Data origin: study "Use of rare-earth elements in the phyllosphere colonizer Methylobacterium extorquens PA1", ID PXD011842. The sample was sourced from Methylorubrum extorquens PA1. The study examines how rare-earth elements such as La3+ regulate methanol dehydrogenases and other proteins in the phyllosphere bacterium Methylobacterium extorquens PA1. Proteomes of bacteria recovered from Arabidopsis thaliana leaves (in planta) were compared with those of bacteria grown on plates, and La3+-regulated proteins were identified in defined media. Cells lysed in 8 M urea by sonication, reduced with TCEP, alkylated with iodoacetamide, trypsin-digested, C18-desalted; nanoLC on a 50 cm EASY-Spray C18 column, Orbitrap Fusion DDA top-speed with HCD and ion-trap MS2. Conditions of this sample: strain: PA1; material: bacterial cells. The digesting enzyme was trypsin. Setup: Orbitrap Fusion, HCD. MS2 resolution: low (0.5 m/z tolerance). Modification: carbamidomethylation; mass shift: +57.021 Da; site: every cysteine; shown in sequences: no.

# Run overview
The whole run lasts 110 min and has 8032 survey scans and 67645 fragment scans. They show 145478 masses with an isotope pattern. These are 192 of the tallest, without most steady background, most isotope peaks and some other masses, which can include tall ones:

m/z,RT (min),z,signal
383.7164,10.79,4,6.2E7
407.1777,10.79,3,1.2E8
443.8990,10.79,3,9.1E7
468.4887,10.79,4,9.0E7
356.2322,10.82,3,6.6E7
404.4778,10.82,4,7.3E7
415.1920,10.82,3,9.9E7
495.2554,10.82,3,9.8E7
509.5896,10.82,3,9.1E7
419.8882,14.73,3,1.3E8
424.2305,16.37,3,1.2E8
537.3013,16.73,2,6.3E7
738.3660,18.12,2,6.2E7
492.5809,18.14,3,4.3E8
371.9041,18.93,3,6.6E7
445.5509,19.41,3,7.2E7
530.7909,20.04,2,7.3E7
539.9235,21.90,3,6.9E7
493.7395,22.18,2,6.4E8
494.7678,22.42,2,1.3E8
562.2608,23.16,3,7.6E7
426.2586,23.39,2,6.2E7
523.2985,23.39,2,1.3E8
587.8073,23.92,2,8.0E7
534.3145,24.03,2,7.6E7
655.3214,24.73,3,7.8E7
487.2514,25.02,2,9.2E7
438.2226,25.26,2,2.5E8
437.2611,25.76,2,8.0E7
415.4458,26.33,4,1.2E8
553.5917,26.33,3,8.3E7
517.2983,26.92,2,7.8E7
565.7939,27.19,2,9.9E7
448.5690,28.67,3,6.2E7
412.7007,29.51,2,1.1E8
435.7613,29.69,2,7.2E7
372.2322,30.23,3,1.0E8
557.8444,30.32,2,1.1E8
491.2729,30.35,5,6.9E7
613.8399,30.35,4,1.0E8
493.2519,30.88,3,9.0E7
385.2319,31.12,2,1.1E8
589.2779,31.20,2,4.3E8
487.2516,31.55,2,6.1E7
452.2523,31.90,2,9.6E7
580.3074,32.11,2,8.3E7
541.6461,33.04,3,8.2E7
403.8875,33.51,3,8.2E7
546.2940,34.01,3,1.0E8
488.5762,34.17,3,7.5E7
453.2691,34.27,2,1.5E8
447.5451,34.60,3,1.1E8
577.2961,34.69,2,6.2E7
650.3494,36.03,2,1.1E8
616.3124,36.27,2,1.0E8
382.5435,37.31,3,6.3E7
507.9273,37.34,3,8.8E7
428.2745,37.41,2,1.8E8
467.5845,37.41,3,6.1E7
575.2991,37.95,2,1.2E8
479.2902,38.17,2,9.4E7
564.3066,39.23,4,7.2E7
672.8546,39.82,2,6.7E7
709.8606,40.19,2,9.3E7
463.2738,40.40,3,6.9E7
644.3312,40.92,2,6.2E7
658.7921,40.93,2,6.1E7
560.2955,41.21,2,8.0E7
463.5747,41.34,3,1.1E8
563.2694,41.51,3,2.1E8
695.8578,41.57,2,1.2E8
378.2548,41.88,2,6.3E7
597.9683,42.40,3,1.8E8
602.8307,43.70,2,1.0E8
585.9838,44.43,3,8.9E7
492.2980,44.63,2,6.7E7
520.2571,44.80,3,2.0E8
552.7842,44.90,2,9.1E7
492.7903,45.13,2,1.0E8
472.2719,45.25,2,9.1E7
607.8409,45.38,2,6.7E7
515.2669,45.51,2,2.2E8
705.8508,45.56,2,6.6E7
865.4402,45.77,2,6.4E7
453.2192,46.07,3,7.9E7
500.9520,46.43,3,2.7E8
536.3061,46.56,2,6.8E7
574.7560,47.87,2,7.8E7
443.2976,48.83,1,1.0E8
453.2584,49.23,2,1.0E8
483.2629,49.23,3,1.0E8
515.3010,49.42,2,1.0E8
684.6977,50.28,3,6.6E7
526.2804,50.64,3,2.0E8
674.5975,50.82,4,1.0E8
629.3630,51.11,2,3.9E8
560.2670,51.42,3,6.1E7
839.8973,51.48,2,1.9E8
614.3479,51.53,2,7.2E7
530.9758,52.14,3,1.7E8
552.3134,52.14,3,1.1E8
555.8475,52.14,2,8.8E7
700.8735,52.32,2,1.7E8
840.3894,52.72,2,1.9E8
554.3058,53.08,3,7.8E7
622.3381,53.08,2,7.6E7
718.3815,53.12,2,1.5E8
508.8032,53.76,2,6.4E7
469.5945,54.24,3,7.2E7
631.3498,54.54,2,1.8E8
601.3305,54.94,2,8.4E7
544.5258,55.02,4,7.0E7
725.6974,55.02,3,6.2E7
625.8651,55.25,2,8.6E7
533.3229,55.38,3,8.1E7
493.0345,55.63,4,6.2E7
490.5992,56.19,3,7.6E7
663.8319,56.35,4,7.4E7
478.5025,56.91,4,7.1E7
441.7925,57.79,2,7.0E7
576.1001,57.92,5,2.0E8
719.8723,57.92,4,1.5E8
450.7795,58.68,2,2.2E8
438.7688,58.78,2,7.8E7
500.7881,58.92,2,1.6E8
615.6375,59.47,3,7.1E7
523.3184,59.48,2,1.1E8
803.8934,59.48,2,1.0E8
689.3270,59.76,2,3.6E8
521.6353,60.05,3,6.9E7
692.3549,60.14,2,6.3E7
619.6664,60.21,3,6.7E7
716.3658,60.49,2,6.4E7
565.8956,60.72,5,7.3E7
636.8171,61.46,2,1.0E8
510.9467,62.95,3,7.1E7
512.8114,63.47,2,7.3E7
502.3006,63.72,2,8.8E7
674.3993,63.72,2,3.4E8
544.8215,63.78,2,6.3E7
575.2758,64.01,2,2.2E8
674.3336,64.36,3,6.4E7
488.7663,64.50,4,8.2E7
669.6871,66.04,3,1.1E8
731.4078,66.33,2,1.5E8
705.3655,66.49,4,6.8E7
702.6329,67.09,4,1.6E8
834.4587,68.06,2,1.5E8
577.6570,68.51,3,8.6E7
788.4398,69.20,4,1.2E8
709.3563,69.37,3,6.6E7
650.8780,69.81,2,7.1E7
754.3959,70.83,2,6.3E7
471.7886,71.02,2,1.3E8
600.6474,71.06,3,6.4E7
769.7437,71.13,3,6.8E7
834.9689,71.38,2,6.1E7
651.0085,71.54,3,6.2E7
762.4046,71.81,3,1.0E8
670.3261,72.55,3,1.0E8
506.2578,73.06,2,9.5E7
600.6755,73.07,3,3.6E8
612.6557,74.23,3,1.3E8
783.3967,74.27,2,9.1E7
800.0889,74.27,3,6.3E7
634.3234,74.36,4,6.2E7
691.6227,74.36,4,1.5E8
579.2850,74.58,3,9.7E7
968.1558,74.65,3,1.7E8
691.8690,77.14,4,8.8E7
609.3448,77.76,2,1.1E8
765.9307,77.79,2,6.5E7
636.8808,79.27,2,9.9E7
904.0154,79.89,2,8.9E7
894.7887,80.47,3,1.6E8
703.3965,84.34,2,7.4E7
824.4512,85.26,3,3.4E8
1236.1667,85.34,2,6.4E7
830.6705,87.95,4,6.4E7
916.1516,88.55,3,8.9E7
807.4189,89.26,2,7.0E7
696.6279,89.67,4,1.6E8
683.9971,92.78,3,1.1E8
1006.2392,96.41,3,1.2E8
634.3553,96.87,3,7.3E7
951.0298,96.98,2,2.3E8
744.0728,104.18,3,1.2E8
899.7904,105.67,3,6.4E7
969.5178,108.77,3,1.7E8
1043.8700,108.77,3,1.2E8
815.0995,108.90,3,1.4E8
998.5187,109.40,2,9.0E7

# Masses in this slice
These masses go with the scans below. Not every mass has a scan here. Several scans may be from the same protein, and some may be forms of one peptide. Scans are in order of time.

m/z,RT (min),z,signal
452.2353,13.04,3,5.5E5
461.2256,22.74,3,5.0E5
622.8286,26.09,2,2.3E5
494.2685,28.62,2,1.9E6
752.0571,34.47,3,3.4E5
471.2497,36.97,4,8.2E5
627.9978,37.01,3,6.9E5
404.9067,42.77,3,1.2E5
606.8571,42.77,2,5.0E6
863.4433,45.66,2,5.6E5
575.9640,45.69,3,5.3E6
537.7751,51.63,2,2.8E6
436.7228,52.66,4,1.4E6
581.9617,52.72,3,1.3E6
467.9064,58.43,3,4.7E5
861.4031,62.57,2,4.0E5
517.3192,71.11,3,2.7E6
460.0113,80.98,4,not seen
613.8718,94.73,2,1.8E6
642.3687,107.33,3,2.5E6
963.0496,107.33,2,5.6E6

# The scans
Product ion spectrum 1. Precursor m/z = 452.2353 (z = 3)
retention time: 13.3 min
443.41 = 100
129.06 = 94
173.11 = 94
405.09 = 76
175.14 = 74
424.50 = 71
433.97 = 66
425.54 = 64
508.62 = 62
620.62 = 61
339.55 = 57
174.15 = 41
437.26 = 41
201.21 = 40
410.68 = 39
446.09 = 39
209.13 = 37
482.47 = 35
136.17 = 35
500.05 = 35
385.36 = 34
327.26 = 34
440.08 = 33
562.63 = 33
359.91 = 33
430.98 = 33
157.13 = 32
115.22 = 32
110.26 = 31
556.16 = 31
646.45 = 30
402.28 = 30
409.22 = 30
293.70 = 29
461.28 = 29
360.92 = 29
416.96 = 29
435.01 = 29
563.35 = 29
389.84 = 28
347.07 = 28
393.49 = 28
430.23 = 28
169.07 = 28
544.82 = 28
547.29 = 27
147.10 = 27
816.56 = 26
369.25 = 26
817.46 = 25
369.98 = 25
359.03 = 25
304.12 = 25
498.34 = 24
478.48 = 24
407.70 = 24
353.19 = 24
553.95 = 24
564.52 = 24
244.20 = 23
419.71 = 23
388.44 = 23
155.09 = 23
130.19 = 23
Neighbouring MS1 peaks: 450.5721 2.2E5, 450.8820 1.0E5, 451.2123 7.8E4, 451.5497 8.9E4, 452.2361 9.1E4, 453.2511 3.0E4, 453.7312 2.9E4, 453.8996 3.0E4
Possible peptides: {"AAPVHAGGGHDLPR": "50%", "other": "50%"}
Source protein: Transcriptional regulator PpsR (ppsR, A0A1S1P639, Methylorubrum extorquens), if the peptide is right
Ion assignments:
405.09	y8^2 or y12^3
175.14	y1
508.62	y10^2
385.36	y3
440.08	y9^2
359.91	b9^2
157.13	y1-H2O
115.22	a2
110.26	Imm-H
547.29	b6

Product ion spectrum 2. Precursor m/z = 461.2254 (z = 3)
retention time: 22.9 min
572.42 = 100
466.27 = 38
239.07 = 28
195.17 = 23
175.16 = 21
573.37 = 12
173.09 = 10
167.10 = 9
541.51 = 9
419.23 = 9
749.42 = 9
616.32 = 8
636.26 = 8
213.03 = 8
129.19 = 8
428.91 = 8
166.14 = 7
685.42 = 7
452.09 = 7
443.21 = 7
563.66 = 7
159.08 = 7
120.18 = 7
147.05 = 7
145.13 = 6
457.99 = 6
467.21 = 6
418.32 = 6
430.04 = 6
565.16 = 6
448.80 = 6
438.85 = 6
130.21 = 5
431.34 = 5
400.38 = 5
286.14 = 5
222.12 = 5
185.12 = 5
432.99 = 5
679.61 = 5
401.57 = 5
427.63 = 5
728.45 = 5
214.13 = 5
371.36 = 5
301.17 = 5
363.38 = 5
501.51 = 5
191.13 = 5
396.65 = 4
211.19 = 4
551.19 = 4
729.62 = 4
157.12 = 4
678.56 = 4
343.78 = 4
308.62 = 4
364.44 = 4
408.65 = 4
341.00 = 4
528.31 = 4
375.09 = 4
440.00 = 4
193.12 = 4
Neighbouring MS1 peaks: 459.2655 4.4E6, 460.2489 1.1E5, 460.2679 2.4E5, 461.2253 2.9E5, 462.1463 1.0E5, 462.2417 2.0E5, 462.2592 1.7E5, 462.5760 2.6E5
Possible peptides: {"THPDWEGEVRR": "99%"}
Source protein: Alcohol dehydrogenase zinc-binding domain protein (Mchl_3470, B7KUR1, Methylorubrum extorquens)
Ion assignments:
572.42	y9^2
466.27	y7^2
239.07	b2
175.16	y1
616.32	y5
159.08	Imm-W

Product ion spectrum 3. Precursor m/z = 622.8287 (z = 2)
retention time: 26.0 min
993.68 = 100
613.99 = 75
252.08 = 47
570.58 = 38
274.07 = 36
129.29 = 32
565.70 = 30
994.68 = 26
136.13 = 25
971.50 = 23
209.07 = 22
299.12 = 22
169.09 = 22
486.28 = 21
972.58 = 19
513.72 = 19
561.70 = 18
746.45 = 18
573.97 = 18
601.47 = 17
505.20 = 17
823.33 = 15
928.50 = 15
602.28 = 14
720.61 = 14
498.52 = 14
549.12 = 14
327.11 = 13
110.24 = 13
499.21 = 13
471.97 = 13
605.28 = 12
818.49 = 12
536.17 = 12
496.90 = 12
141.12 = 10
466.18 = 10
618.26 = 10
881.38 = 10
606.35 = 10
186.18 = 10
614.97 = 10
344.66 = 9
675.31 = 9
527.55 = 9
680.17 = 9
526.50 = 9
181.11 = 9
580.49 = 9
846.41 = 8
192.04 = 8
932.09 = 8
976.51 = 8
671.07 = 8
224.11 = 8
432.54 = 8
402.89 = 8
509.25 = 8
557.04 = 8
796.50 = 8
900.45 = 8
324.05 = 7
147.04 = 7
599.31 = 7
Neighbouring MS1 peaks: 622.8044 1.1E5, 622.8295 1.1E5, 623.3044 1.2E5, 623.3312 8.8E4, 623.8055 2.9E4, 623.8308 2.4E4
Possible peptides: unidentified

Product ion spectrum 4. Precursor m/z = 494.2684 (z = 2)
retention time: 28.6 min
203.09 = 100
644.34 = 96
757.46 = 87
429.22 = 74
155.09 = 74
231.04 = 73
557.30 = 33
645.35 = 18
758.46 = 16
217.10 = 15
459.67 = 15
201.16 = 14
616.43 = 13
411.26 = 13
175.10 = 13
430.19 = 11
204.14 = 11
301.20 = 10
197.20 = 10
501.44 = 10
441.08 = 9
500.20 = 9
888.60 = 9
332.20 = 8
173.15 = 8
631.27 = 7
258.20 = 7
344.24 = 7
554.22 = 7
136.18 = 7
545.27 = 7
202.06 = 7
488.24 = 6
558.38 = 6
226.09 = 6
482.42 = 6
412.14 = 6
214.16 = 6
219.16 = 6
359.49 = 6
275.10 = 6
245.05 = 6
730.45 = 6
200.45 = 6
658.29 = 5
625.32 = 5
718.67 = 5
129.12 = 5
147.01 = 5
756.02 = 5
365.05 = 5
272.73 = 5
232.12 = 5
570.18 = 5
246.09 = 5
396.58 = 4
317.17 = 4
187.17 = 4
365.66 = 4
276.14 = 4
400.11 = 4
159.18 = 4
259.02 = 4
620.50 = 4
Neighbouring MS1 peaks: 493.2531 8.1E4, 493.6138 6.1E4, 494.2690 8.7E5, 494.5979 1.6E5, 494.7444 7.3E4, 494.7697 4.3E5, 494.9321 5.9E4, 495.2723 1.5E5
Possible peptides: {"VMISGAPGAGK": "99%"}
Source protein: Two component, sigma54 specific, transcriptional regulator, Fis family (Mchl_3050, B7KRF2, Methylorubrum extorquens)
Ion assignments:
203.09	a2
644.34	y8
757.46	y9
429.22	y5
231.04	b2
557.30	y7
645.35	y8 iso1
758.46	y9 iso1
411.26	y5-H2O
430.19	y5 iso1
204.14	y2
500.20	y6
888.60	y10
332.20	y4
258.20	y3-NH3
344.24	b3
488.24	b5
558.38	y7 iso1
275.10	y3
129.12	y1-H2O
147.01	y1
187.17	y2-NH3

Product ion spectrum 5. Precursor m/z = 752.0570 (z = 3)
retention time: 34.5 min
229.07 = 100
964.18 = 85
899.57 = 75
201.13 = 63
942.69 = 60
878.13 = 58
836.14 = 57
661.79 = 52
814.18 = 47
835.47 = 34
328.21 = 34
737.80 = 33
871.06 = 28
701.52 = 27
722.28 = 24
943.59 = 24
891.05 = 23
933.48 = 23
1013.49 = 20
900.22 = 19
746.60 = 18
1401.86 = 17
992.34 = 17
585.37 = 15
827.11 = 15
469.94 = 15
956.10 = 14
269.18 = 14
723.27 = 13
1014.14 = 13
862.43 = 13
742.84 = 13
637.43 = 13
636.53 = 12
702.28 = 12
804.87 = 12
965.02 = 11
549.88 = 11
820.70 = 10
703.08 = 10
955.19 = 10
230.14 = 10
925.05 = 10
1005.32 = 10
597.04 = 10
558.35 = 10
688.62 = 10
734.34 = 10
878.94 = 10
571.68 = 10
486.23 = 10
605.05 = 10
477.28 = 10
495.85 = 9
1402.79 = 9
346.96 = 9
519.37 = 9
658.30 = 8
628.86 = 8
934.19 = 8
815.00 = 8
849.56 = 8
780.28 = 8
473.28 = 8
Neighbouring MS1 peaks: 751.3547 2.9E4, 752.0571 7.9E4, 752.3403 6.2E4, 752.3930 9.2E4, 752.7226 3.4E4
Possible peptides: not identified

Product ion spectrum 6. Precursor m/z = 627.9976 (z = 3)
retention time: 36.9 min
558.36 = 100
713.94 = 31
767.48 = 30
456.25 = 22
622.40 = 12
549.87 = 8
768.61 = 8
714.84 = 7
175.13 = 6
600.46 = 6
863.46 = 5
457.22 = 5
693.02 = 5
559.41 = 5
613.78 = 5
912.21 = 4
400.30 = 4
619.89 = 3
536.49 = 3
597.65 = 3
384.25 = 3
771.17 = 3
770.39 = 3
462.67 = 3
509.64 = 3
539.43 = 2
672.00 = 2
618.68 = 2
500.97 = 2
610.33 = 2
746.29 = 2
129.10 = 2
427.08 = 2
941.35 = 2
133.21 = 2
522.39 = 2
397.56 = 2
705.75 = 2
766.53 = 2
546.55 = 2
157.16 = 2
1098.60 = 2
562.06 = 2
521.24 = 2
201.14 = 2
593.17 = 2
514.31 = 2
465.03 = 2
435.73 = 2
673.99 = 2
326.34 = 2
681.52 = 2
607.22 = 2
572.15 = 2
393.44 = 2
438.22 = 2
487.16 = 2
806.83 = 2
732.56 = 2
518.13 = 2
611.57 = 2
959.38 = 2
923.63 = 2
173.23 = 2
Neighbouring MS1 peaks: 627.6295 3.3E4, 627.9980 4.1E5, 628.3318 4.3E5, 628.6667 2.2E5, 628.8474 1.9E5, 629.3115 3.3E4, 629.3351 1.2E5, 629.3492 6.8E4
Possible peptides: {"RASGERETLDPVDLPAR": "99%"}
Source protein: Proline--tRNA ligase (proS, A9W1L5, Methylorubrum extorquens)
Ion assignments:
558.36	b10^2
713.94	b13^2
767.48	y7
456.25	y4
622.40	precursor-H2O^3
768.61	y7 iso1
175.13	y1
863.46	y16^2
457.22	y4 iso1
384.25	y7^2
770.39	b14^2
129.10	a1

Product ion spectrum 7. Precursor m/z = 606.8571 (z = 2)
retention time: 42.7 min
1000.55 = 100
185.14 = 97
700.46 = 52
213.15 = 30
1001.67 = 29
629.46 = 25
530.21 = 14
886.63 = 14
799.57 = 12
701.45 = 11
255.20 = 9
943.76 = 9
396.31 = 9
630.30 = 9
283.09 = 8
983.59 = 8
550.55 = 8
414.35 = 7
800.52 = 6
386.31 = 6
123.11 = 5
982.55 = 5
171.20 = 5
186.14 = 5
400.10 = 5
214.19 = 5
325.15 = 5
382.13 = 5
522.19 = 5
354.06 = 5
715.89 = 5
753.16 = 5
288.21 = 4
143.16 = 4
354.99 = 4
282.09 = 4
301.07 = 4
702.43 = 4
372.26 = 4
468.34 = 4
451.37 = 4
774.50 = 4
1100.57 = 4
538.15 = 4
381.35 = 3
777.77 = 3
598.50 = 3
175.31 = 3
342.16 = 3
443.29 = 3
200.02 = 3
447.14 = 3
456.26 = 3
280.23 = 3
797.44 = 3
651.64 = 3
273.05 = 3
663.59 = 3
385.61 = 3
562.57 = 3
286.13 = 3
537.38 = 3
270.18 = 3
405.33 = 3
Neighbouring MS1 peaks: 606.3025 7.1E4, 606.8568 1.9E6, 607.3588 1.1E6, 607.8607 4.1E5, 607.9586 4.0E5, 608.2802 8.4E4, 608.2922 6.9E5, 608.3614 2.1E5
Possible peptides: {"IVGGSVAVNQLR": "99%"}
Source protein: Two component, sigma54 specific, transcriptional regulator, Fis family (Mchl_3050, B7KRF2, Methylorubrum extorquens)
Ion assignments:
1000.55	y10
185.14	a2
700.46	y6
213.15	b2
1001.67	y10 iso1
629.46	y5
530.21	y4
886.63	y8
799.57	y7
701.45	y6 iso1
943.76	y9
396.31	b5-H2O
630.30	y5 iso1
983.59	y10-NH3
414.35	b5
800.52	y7 iso1
386.31	a5
982.55	y10-H2O
288.21	y2
175.31	y1
797.44	b9

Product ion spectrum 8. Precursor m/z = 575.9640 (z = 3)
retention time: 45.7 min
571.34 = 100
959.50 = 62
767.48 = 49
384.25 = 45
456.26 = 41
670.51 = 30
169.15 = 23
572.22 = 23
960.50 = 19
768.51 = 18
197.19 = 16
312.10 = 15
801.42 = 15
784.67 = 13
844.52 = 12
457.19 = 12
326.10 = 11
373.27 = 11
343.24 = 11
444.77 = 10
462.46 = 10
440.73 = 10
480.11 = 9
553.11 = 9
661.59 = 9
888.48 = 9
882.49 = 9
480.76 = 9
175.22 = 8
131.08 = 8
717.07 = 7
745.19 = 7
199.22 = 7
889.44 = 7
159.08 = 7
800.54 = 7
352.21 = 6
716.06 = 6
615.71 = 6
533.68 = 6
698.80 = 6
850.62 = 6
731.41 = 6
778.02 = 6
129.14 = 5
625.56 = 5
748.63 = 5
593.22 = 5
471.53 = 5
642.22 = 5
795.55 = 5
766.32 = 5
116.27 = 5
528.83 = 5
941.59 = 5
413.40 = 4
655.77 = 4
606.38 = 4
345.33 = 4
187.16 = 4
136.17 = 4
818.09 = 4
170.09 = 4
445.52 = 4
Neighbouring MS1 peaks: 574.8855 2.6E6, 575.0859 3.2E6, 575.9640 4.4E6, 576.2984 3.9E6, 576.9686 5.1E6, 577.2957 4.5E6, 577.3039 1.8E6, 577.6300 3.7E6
Relative to scan 6, the neutral mass is about 156.10 Da lighter. Shared peaks include that scan's y1, y4, y7 and y7^2. Shifted by that mass, divided by the ion's charge: that scan's b10^2 to 480.11 (b9^2 here).
Possible peptides: {"ASGERETLDPVDLPAR": "99%"}
Source protein: Proline--tRNA ligase (proS, A9W1L5, Methylorubrum extorquens)
Ion assignments:
571.34	y5
959.50	b9
767.48	y7
384.25	y7^2
456.26	y4
670.51	y6
572.22	y5 iso1
960.50	b9 iso1
768.51	y7 iso1
784.67	y14^2
844.52	b8
457.19	y4 iso1
343.24	y3
480.11	b9^2
882.49	y8
175.22	y1
131.08	a2
159.08	b2
731.41	b7
528.83	b10^2

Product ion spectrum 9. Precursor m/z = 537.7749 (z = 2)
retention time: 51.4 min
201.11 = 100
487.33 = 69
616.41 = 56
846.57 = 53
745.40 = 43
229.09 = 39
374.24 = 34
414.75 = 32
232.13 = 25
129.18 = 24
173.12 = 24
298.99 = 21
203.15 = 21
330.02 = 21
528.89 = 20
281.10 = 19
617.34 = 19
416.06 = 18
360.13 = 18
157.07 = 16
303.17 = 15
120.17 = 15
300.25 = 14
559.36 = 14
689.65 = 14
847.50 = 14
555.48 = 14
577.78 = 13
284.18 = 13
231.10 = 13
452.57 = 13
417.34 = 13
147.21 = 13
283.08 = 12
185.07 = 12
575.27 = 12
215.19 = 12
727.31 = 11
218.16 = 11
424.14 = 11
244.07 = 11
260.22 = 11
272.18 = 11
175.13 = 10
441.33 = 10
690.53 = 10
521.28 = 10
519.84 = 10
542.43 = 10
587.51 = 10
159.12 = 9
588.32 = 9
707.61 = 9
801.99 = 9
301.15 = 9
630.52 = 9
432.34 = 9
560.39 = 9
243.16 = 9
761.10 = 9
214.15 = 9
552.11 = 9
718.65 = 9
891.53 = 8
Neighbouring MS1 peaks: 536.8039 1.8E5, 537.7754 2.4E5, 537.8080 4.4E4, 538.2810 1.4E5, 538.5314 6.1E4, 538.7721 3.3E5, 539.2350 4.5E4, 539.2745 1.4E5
Possible peptides: {"DLTEEIAAGR": "99%"}
Source protein: Two component, sigma54 specific, transcriptional regulator, Fis family (Mchl_3050, B7KRF2, Methylorubrum extorquens)
Ion assignments:
201.11	a2
487.33	y5
616.41	y6
846.57	y8
745.40	y7
229.09	b2
374.24	y4
414.75	y8-H2O^2
232.13	y2
528.89	precursor-H2O^2
617.34	y6 iso1
303.17	y3
847.50	y8 iso1
175.13	y1
214.15	y2-H2O

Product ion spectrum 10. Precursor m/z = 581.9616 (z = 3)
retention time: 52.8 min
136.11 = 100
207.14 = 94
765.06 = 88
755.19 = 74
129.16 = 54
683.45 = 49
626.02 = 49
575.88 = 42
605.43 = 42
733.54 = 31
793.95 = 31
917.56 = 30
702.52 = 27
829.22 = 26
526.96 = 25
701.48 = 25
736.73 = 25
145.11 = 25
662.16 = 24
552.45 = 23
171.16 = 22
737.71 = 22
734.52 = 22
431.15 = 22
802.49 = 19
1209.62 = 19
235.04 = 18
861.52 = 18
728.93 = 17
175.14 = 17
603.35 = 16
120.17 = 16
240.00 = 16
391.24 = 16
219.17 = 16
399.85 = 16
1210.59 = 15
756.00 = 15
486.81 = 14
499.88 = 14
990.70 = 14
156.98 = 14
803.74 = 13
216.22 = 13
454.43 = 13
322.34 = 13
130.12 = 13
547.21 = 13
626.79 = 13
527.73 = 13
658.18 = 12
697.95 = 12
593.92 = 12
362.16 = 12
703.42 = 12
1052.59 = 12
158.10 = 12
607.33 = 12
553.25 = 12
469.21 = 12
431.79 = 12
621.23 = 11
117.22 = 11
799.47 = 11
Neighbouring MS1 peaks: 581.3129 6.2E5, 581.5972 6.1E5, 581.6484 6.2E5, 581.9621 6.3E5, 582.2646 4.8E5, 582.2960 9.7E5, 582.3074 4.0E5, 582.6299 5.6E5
Possible peptides: {"SGAYDFIEKPFKADR": "99%"}
Source protein: Two component, sigma54 specific, transcriptional regulator, Fis family (Mchl_3050, B7KRF2, Methylorubrum extorquens)
Ion assignments:
136.11	Imm-Y
765.06	y12^2
683.45	y11^2
626.02	y10^2
575.88	precursor-H2O^3
733.54	y6
829.22	y14^2
145.11	b2
552.45	y9^2
431.15	y7^2
861.52	y7
175.14	y1
120.17	Imm-F
990.70	y8
216.22	b3

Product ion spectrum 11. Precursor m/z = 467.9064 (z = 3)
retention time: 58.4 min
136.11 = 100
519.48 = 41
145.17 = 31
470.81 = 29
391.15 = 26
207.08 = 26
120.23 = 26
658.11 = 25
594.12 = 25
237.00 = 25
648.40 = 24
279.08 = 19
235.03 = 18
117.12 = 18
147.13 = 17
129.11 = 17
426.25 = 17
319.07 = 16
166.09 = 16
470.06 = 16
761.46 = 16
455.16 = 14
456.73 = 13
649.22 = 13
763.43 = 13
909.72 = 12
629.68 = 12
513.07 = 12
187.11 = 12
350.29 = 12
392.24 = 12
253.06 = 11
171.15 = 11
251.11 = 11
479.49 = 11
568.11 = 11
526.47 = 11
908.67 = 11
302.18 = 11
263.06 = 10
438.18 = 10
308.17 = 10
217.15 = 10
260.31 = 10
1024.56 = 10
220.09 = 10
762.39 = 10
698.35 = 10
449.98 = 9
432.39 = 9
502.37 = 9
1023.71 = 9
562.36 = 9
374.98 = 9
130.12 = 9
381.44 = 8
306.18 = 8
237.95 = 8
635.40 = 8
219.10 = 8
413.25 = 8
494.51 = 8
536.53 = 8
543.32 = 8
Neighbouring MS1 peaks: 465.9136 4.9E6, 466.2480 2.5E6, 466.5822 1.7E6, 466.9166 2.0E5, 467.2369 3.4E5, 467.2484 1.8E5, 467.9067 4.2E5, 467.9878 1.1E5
Compared with scan 10, the neutral mass is about 342.17 Da lighter. Shared peaks include scan 10's b2. Shifted by that mass, divided by the ion's charge: that scan's y6 to 391.15 (y3 here), y7 to 519.48 (y4 here), y7^2 to 260.31 (y4^2 here), y8 to 648.40 (y5 here), y9^2 to 381.44 (y6^2 here).
Possible peptides: {"SGAYDFIEKPFK": "99%"}
Source protein: Two component, sigma54 specific, transcriptional regulator, Fis family (Mchl_3050, B7KRF2, Methylorubrum extorquens)
Ion assignments:
136.11	Imm-Y
519.48	y4
145.17	b2
391.15	y3
120.23	Imm-F
658.11	y11^2
594.12	y9^2
648.40	y5
117.12	a2
147.13	y1
129.11	y1-H2O
761.46	y6
649.22	y5 iso1
629.68	y10^2
908.67	y7
260.31	y4^2
762.39	y6 iso1
502.37	y4-NH3
1023.71	y8
381.44	y6^2

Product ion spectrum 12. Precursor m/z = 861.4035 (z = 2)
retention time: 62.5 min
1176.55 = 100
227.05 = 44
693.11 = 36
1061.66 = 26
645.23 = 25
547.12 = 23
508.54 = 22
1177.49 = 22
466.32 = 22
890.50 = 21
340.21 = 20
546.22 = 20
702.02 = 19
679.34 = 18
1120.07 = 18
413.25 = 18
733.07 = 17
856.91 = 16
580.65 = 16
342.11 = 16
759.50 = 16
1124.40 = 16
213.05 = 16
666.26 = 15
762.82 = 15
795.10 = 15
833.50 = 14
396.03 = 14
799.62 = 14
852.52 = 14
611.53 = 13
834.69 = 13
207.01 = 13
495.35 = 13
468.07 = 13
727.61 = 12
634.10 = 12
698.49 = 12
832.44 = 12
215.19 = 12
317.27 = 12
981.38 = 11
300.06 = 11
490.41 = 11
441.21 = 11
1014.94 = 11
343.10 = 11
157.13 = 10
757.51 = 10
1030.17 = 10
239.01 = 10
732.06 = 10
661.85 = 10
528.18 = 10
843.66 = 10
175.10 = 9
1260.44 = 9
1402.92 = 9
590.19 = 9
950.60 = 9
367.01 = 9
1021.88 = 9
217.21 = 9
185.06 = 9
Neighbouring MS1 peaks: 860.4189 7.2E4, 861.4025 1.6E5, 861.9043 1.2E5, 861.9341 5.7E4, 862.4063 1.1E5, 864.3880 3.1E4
Possible peptides: {"RYGIGDLDGNDPELTS": "99%"}
Source protein: Transcriptional regulator PpsR (ppsR, A0A1S1P639, Methylorubrum extorquens)
Ion assignments:
1176.55	b11
693.11	b13-H2O^2 or y14-H2O^2
1061.66	b10
645.23	b6-NH3
547.12	b5
1177.49	b11 iso1
890.50	b8
546.22	y5
852.52	precursor-H2O^2
207.01	y2
832.44	y8
490.41	b4
757.51	b7-H2O

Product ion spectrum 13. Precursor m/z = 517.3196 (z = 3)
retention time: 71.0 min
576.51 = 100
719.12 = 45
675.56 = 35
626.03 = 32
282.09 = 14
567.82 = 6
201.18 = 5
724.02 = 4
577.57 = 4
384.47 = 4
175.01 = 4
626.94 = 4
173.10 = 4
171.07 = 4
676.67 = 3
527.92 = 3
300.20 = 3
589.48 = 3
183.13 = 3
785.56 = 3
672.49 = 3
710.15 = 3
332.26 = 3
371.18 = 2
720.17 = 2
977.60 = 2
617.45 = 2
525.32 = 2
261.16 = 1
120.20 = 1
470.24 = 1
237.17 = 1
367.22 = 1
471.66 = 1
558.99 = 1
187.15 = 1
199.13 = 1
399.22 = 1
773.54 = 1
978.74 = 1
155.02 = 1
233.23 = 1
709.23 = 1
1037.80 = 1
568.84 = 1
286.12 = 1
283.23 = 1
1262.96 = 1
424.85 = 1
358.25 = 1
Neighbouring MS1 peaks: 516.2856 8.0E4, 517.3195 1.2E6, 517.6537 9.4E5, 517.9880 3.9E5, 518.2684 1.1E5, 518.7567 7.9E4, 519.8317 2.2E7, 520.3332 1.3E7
Possible peptides: {"LSVVPIRIPSLAER": "99%"}
Source protein: Two component, sigma54 specific, transcriptional regulator, Fis family (Mchl_3050, B7KRF2, Methylorubrum extorquens)
Ion assignments:
576.51	y10^2
719.12	y13^2
675.56	y12^2
626.03	y11^2
282.09	b3-H2O
201.18	b2
175.01	y1
173.10	a2
527.92	y9^2
300.20	b3
183.13	b2-H2O
785.56	y7
672.49	y6
710.15	y13-H2O^2

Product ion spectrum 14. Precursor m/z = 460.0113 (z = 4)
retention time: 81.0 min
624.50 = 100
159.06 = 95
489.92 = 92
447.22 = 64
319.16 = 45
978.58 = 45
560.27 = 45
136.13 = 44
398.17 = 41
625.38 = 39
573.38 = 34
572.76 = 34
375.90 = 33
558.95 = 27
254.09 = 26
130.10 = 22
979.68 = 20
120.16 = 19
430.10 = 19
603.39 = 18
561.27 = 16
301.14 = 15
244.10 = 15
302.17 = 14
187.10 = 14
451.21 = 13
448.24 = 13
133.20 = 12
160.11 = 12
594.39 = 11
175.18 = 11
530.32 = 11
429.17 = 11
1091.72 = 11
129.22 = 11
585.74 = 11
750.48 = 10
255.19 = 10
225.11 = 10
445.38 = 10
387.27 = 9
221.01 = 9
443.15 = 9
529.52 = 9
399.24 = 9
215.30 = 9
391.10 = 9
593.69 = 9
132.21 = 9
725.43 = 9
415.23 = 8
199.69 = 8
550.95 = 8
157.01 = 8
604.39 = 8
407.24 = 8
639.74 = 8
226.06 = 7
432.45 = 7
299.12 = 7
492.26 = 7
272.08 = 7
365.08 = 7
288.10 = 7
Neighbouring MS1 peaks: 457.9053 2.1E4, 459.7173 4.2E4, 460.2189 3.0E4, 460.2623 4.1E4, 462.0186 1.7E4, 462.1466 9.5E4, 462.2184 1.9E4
Possible peptides: {"RPHLVFLDIWLQGSR": "99%"}
Source protein: Two component, sigma54 specific, transcriptional regulator, Fis family (Mchl_3050, B7KRF2, Methylorubrum extorquens)
Ion assignments:
159.06	Imm-W
489.92	b8^2
447.22	y4
319.16	y3
978.58	b8
560.27	y5
375.90	b6^2
254.09	b2
979.68	b8 iso1
120.16	Imm-F
430.10	y7^2 or y4-NH3
603.39	b5
561.27	y5 iso1
301.14	y3-H2O
244.10	y2-H2O
448.24	y4 iso1
175.18	y1
429.17	y4-H2O
1091.72	b9
750.48	b6
391.10	b3
157.01	y1-H2O
604.39	b5 iso1
639.74	b10^2
432.45	b7^2

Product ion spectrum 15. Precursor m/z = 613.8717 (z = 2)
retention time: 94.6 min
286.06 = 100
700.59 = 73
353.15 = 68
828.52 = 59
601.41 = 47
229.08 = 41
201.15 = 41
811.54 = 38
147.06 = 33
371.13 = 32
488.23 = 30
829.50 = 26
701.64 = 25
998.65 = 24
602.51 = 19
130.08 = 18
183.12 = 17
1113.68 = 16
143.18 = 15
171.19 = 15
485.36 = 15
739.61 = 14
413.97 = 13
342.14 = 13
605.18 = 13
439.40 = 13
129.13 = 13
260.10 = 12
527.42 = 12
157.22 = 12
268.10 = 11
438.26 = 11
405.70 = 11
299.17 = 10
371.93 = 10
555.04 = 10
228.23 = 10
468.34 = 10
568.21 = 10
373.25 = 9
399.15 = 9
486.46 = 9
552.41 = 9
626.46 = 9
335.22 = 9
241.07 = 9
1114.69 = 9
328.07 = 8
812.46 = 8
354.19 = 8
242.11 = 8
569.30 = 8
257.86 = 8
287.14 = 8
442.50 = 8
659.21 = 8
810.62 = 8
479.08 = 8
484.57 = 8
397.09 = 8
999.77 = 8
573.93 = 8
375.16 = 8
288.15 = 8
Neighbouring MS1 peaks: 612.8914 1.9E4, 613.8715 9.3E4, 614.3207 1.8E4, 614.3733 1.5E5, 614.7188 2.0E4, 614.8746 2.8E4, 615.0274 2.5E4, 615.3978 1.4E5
Possible peptides: {"LDGLQVLDLIK": "99%"}
Source protein: Two component, sigma54 specific, transcriptional regulator, Fis family (Mchl_3050, B7KRF2, Methylorubrum extorquens)
Ion assignments:
286.06	b3
700.59	y6
828.52	y7
601.41	y5
229.08	b2
201.15	a2
147.06	y1
488.23	y4
829.50	y7 iso1
701.64	y6 iso1
998.65	y9
602.51	y5 iso1
130.08	y1-NH3
1113.68	y10
739.61	b7
605.18	precursor-H2O^2
129.13	y1-H2O
260.10	y2
527.42	b5
268.10	b3-H2O
373.25	y3
399.15	b4
626.46	b6
1114.69	y10 iso1
810.62	y7-H2O
999.77	y9 iso1

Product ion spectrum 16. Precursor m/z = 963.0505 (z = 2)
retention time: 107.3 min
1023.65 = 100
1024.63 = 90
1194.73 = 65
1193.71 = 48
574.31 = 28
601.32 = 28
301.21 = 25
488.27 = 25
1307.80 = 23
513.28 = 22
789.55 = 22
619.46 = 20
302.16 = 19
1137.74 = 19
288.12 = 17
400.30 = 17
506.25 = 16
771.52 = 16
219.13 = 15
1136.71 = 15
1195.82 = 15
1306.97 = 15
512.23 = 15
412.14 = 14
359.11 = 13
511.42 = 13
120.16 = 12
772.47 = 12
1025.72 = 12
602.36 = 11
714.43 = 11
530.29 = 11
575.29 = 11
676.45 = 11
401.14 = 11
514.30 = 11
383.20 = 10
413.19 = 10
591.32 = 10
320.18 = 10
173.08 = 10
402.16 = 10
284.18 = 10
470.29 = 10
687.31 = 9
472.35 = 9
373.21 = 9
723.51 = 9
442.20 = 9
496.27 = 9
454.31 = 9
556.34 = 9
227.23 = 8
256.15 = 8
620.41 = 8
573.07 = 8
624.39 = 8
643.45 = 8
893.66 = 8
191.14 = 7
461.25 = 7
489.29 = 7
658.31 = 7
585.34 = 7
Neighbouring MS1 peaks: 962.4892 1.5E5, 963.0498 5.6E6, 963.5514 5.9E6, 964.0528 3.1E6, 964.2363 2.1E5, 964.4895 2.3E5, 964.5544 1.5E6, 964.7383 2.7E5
Possible peptides: {"FATADLIGLPWQVIVGPK": "99%"}
Source protein: Proline--tRNA ligase (proS, A9W1L5, Methylorubrum extorquens)
Ion assignments:
1023.65	y9
1193.71	y11
601.32	b6-H2O
301.21	y3
488.27	b5-H2O
513.28	y5
789.55	b8
619.46	b6
400.30	y4
506.25	b5
771.52	b8-H2O
219.13	b2
1136.71	y10
602.36	b6-H2O iso1
714.43	b7-H2O
383.20	y4-NH3
591.32	a6
320.18	b3
284.18	y3-NH3
373.21	b4-H2O
723.51	y7-NH3
620.41	b6 iso1
191.14	a2
489.29	b5-H2O iso1

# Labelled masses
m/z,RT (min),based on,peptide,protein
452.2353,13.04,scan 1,AAPVHAGGGHDLPR (only a guess),"ppsR, if the peptide is right"
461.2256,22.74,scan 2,THPDWEGEVRR,Alcohol dehydrogenase zinc-binding domain protein (B7KUR1)
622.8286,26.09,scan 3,unknown,-
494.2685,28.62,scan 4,VMISGAPGAGK,"Two component, sigma54 specific, transcriptional regulator, Fis family (B7KRF2)"
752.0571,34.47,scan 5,unknown,-
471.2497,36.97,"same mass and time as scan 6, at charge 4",RASGERETLDPVDLPAR,proS
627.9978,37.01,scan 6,RASGERETLDPVDLPAR,proS
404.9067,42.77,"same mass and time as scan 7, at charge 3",IVGGSVAVNQLR,"Two component, sigma54 specific, transcriptional regulator, Fis family (B7KRF2)"
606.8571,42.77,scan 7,IVGGSVAVNQLR,"Two component, sigma54 specific, transcriptional regulator, Fis family (B7KRF2)"
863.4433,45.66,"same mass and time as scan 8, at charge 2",ASGERETLDPVDLPAR,proS
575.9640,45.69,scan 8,ASGERETLDPVDLPAR,proS
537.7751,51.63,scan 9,DLTEEIAAGR,"Two component, sigma54 specific, transcriptional regulator, Fis family (B7KRF2)"
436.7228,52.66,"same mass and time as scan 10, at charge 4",SGAYDFIEKPFKADR,"Two component, sigma54 specific, transcriptional regulator, Fis family (B7KRF2)"
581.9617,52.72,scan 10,SGAYDFIEKPFKADR,"Two component, sigma54 specific, transcriptional regulator, Fis family (B7KRF2)"
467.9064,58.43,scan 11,SGAYDFIEKPFK,"Two component, sigma54 specific, transcriptional regulator, Fis family (B7KRF2)"
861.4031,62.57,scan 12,RYGIGDLDGNDPELTS,ppsR
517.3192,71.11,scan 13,LSVVPIRIPSLAER,"Two component, sigma54 specific, transcriptional regulator, Fis family (B7KRF2)"
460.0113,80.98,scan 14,RPHLVFLDIWLQGSR,"Two component, sigma54 specific, transcriptional regulator, Fis family (B7KRF2)"
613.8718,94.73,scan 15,LDGLQVLDLIK,"Two component, sigma54 specific, transcriptional regulator, Fis family (B7KRF2)"
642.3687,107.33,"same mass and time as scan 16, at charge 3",FATADLIGLPWQVIVGPK,proS
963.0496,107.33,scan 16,FATADLIGLPWQVIVGPK,proS

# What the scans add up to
- Scans 4, 7, 9, 10, 11, 13, 14 and 15: 8 peptides of Two component, sigma54 specific, transcriptional regulator, Fis family (Mchl_3050, B7KRF2, Methylorubrum extorquens). These scans cover residues 46-71, 97-111, 142-153, 166-176, 282-291 and 300-313 of its 456 residues.
- Scans 6, 8 and 16: 3 peptides of Proline--tRNA ligase (proS, A9W1L5, Methylorubrum extorquens). These scans cover residues 392-409 and 421-437 of its 441 residues.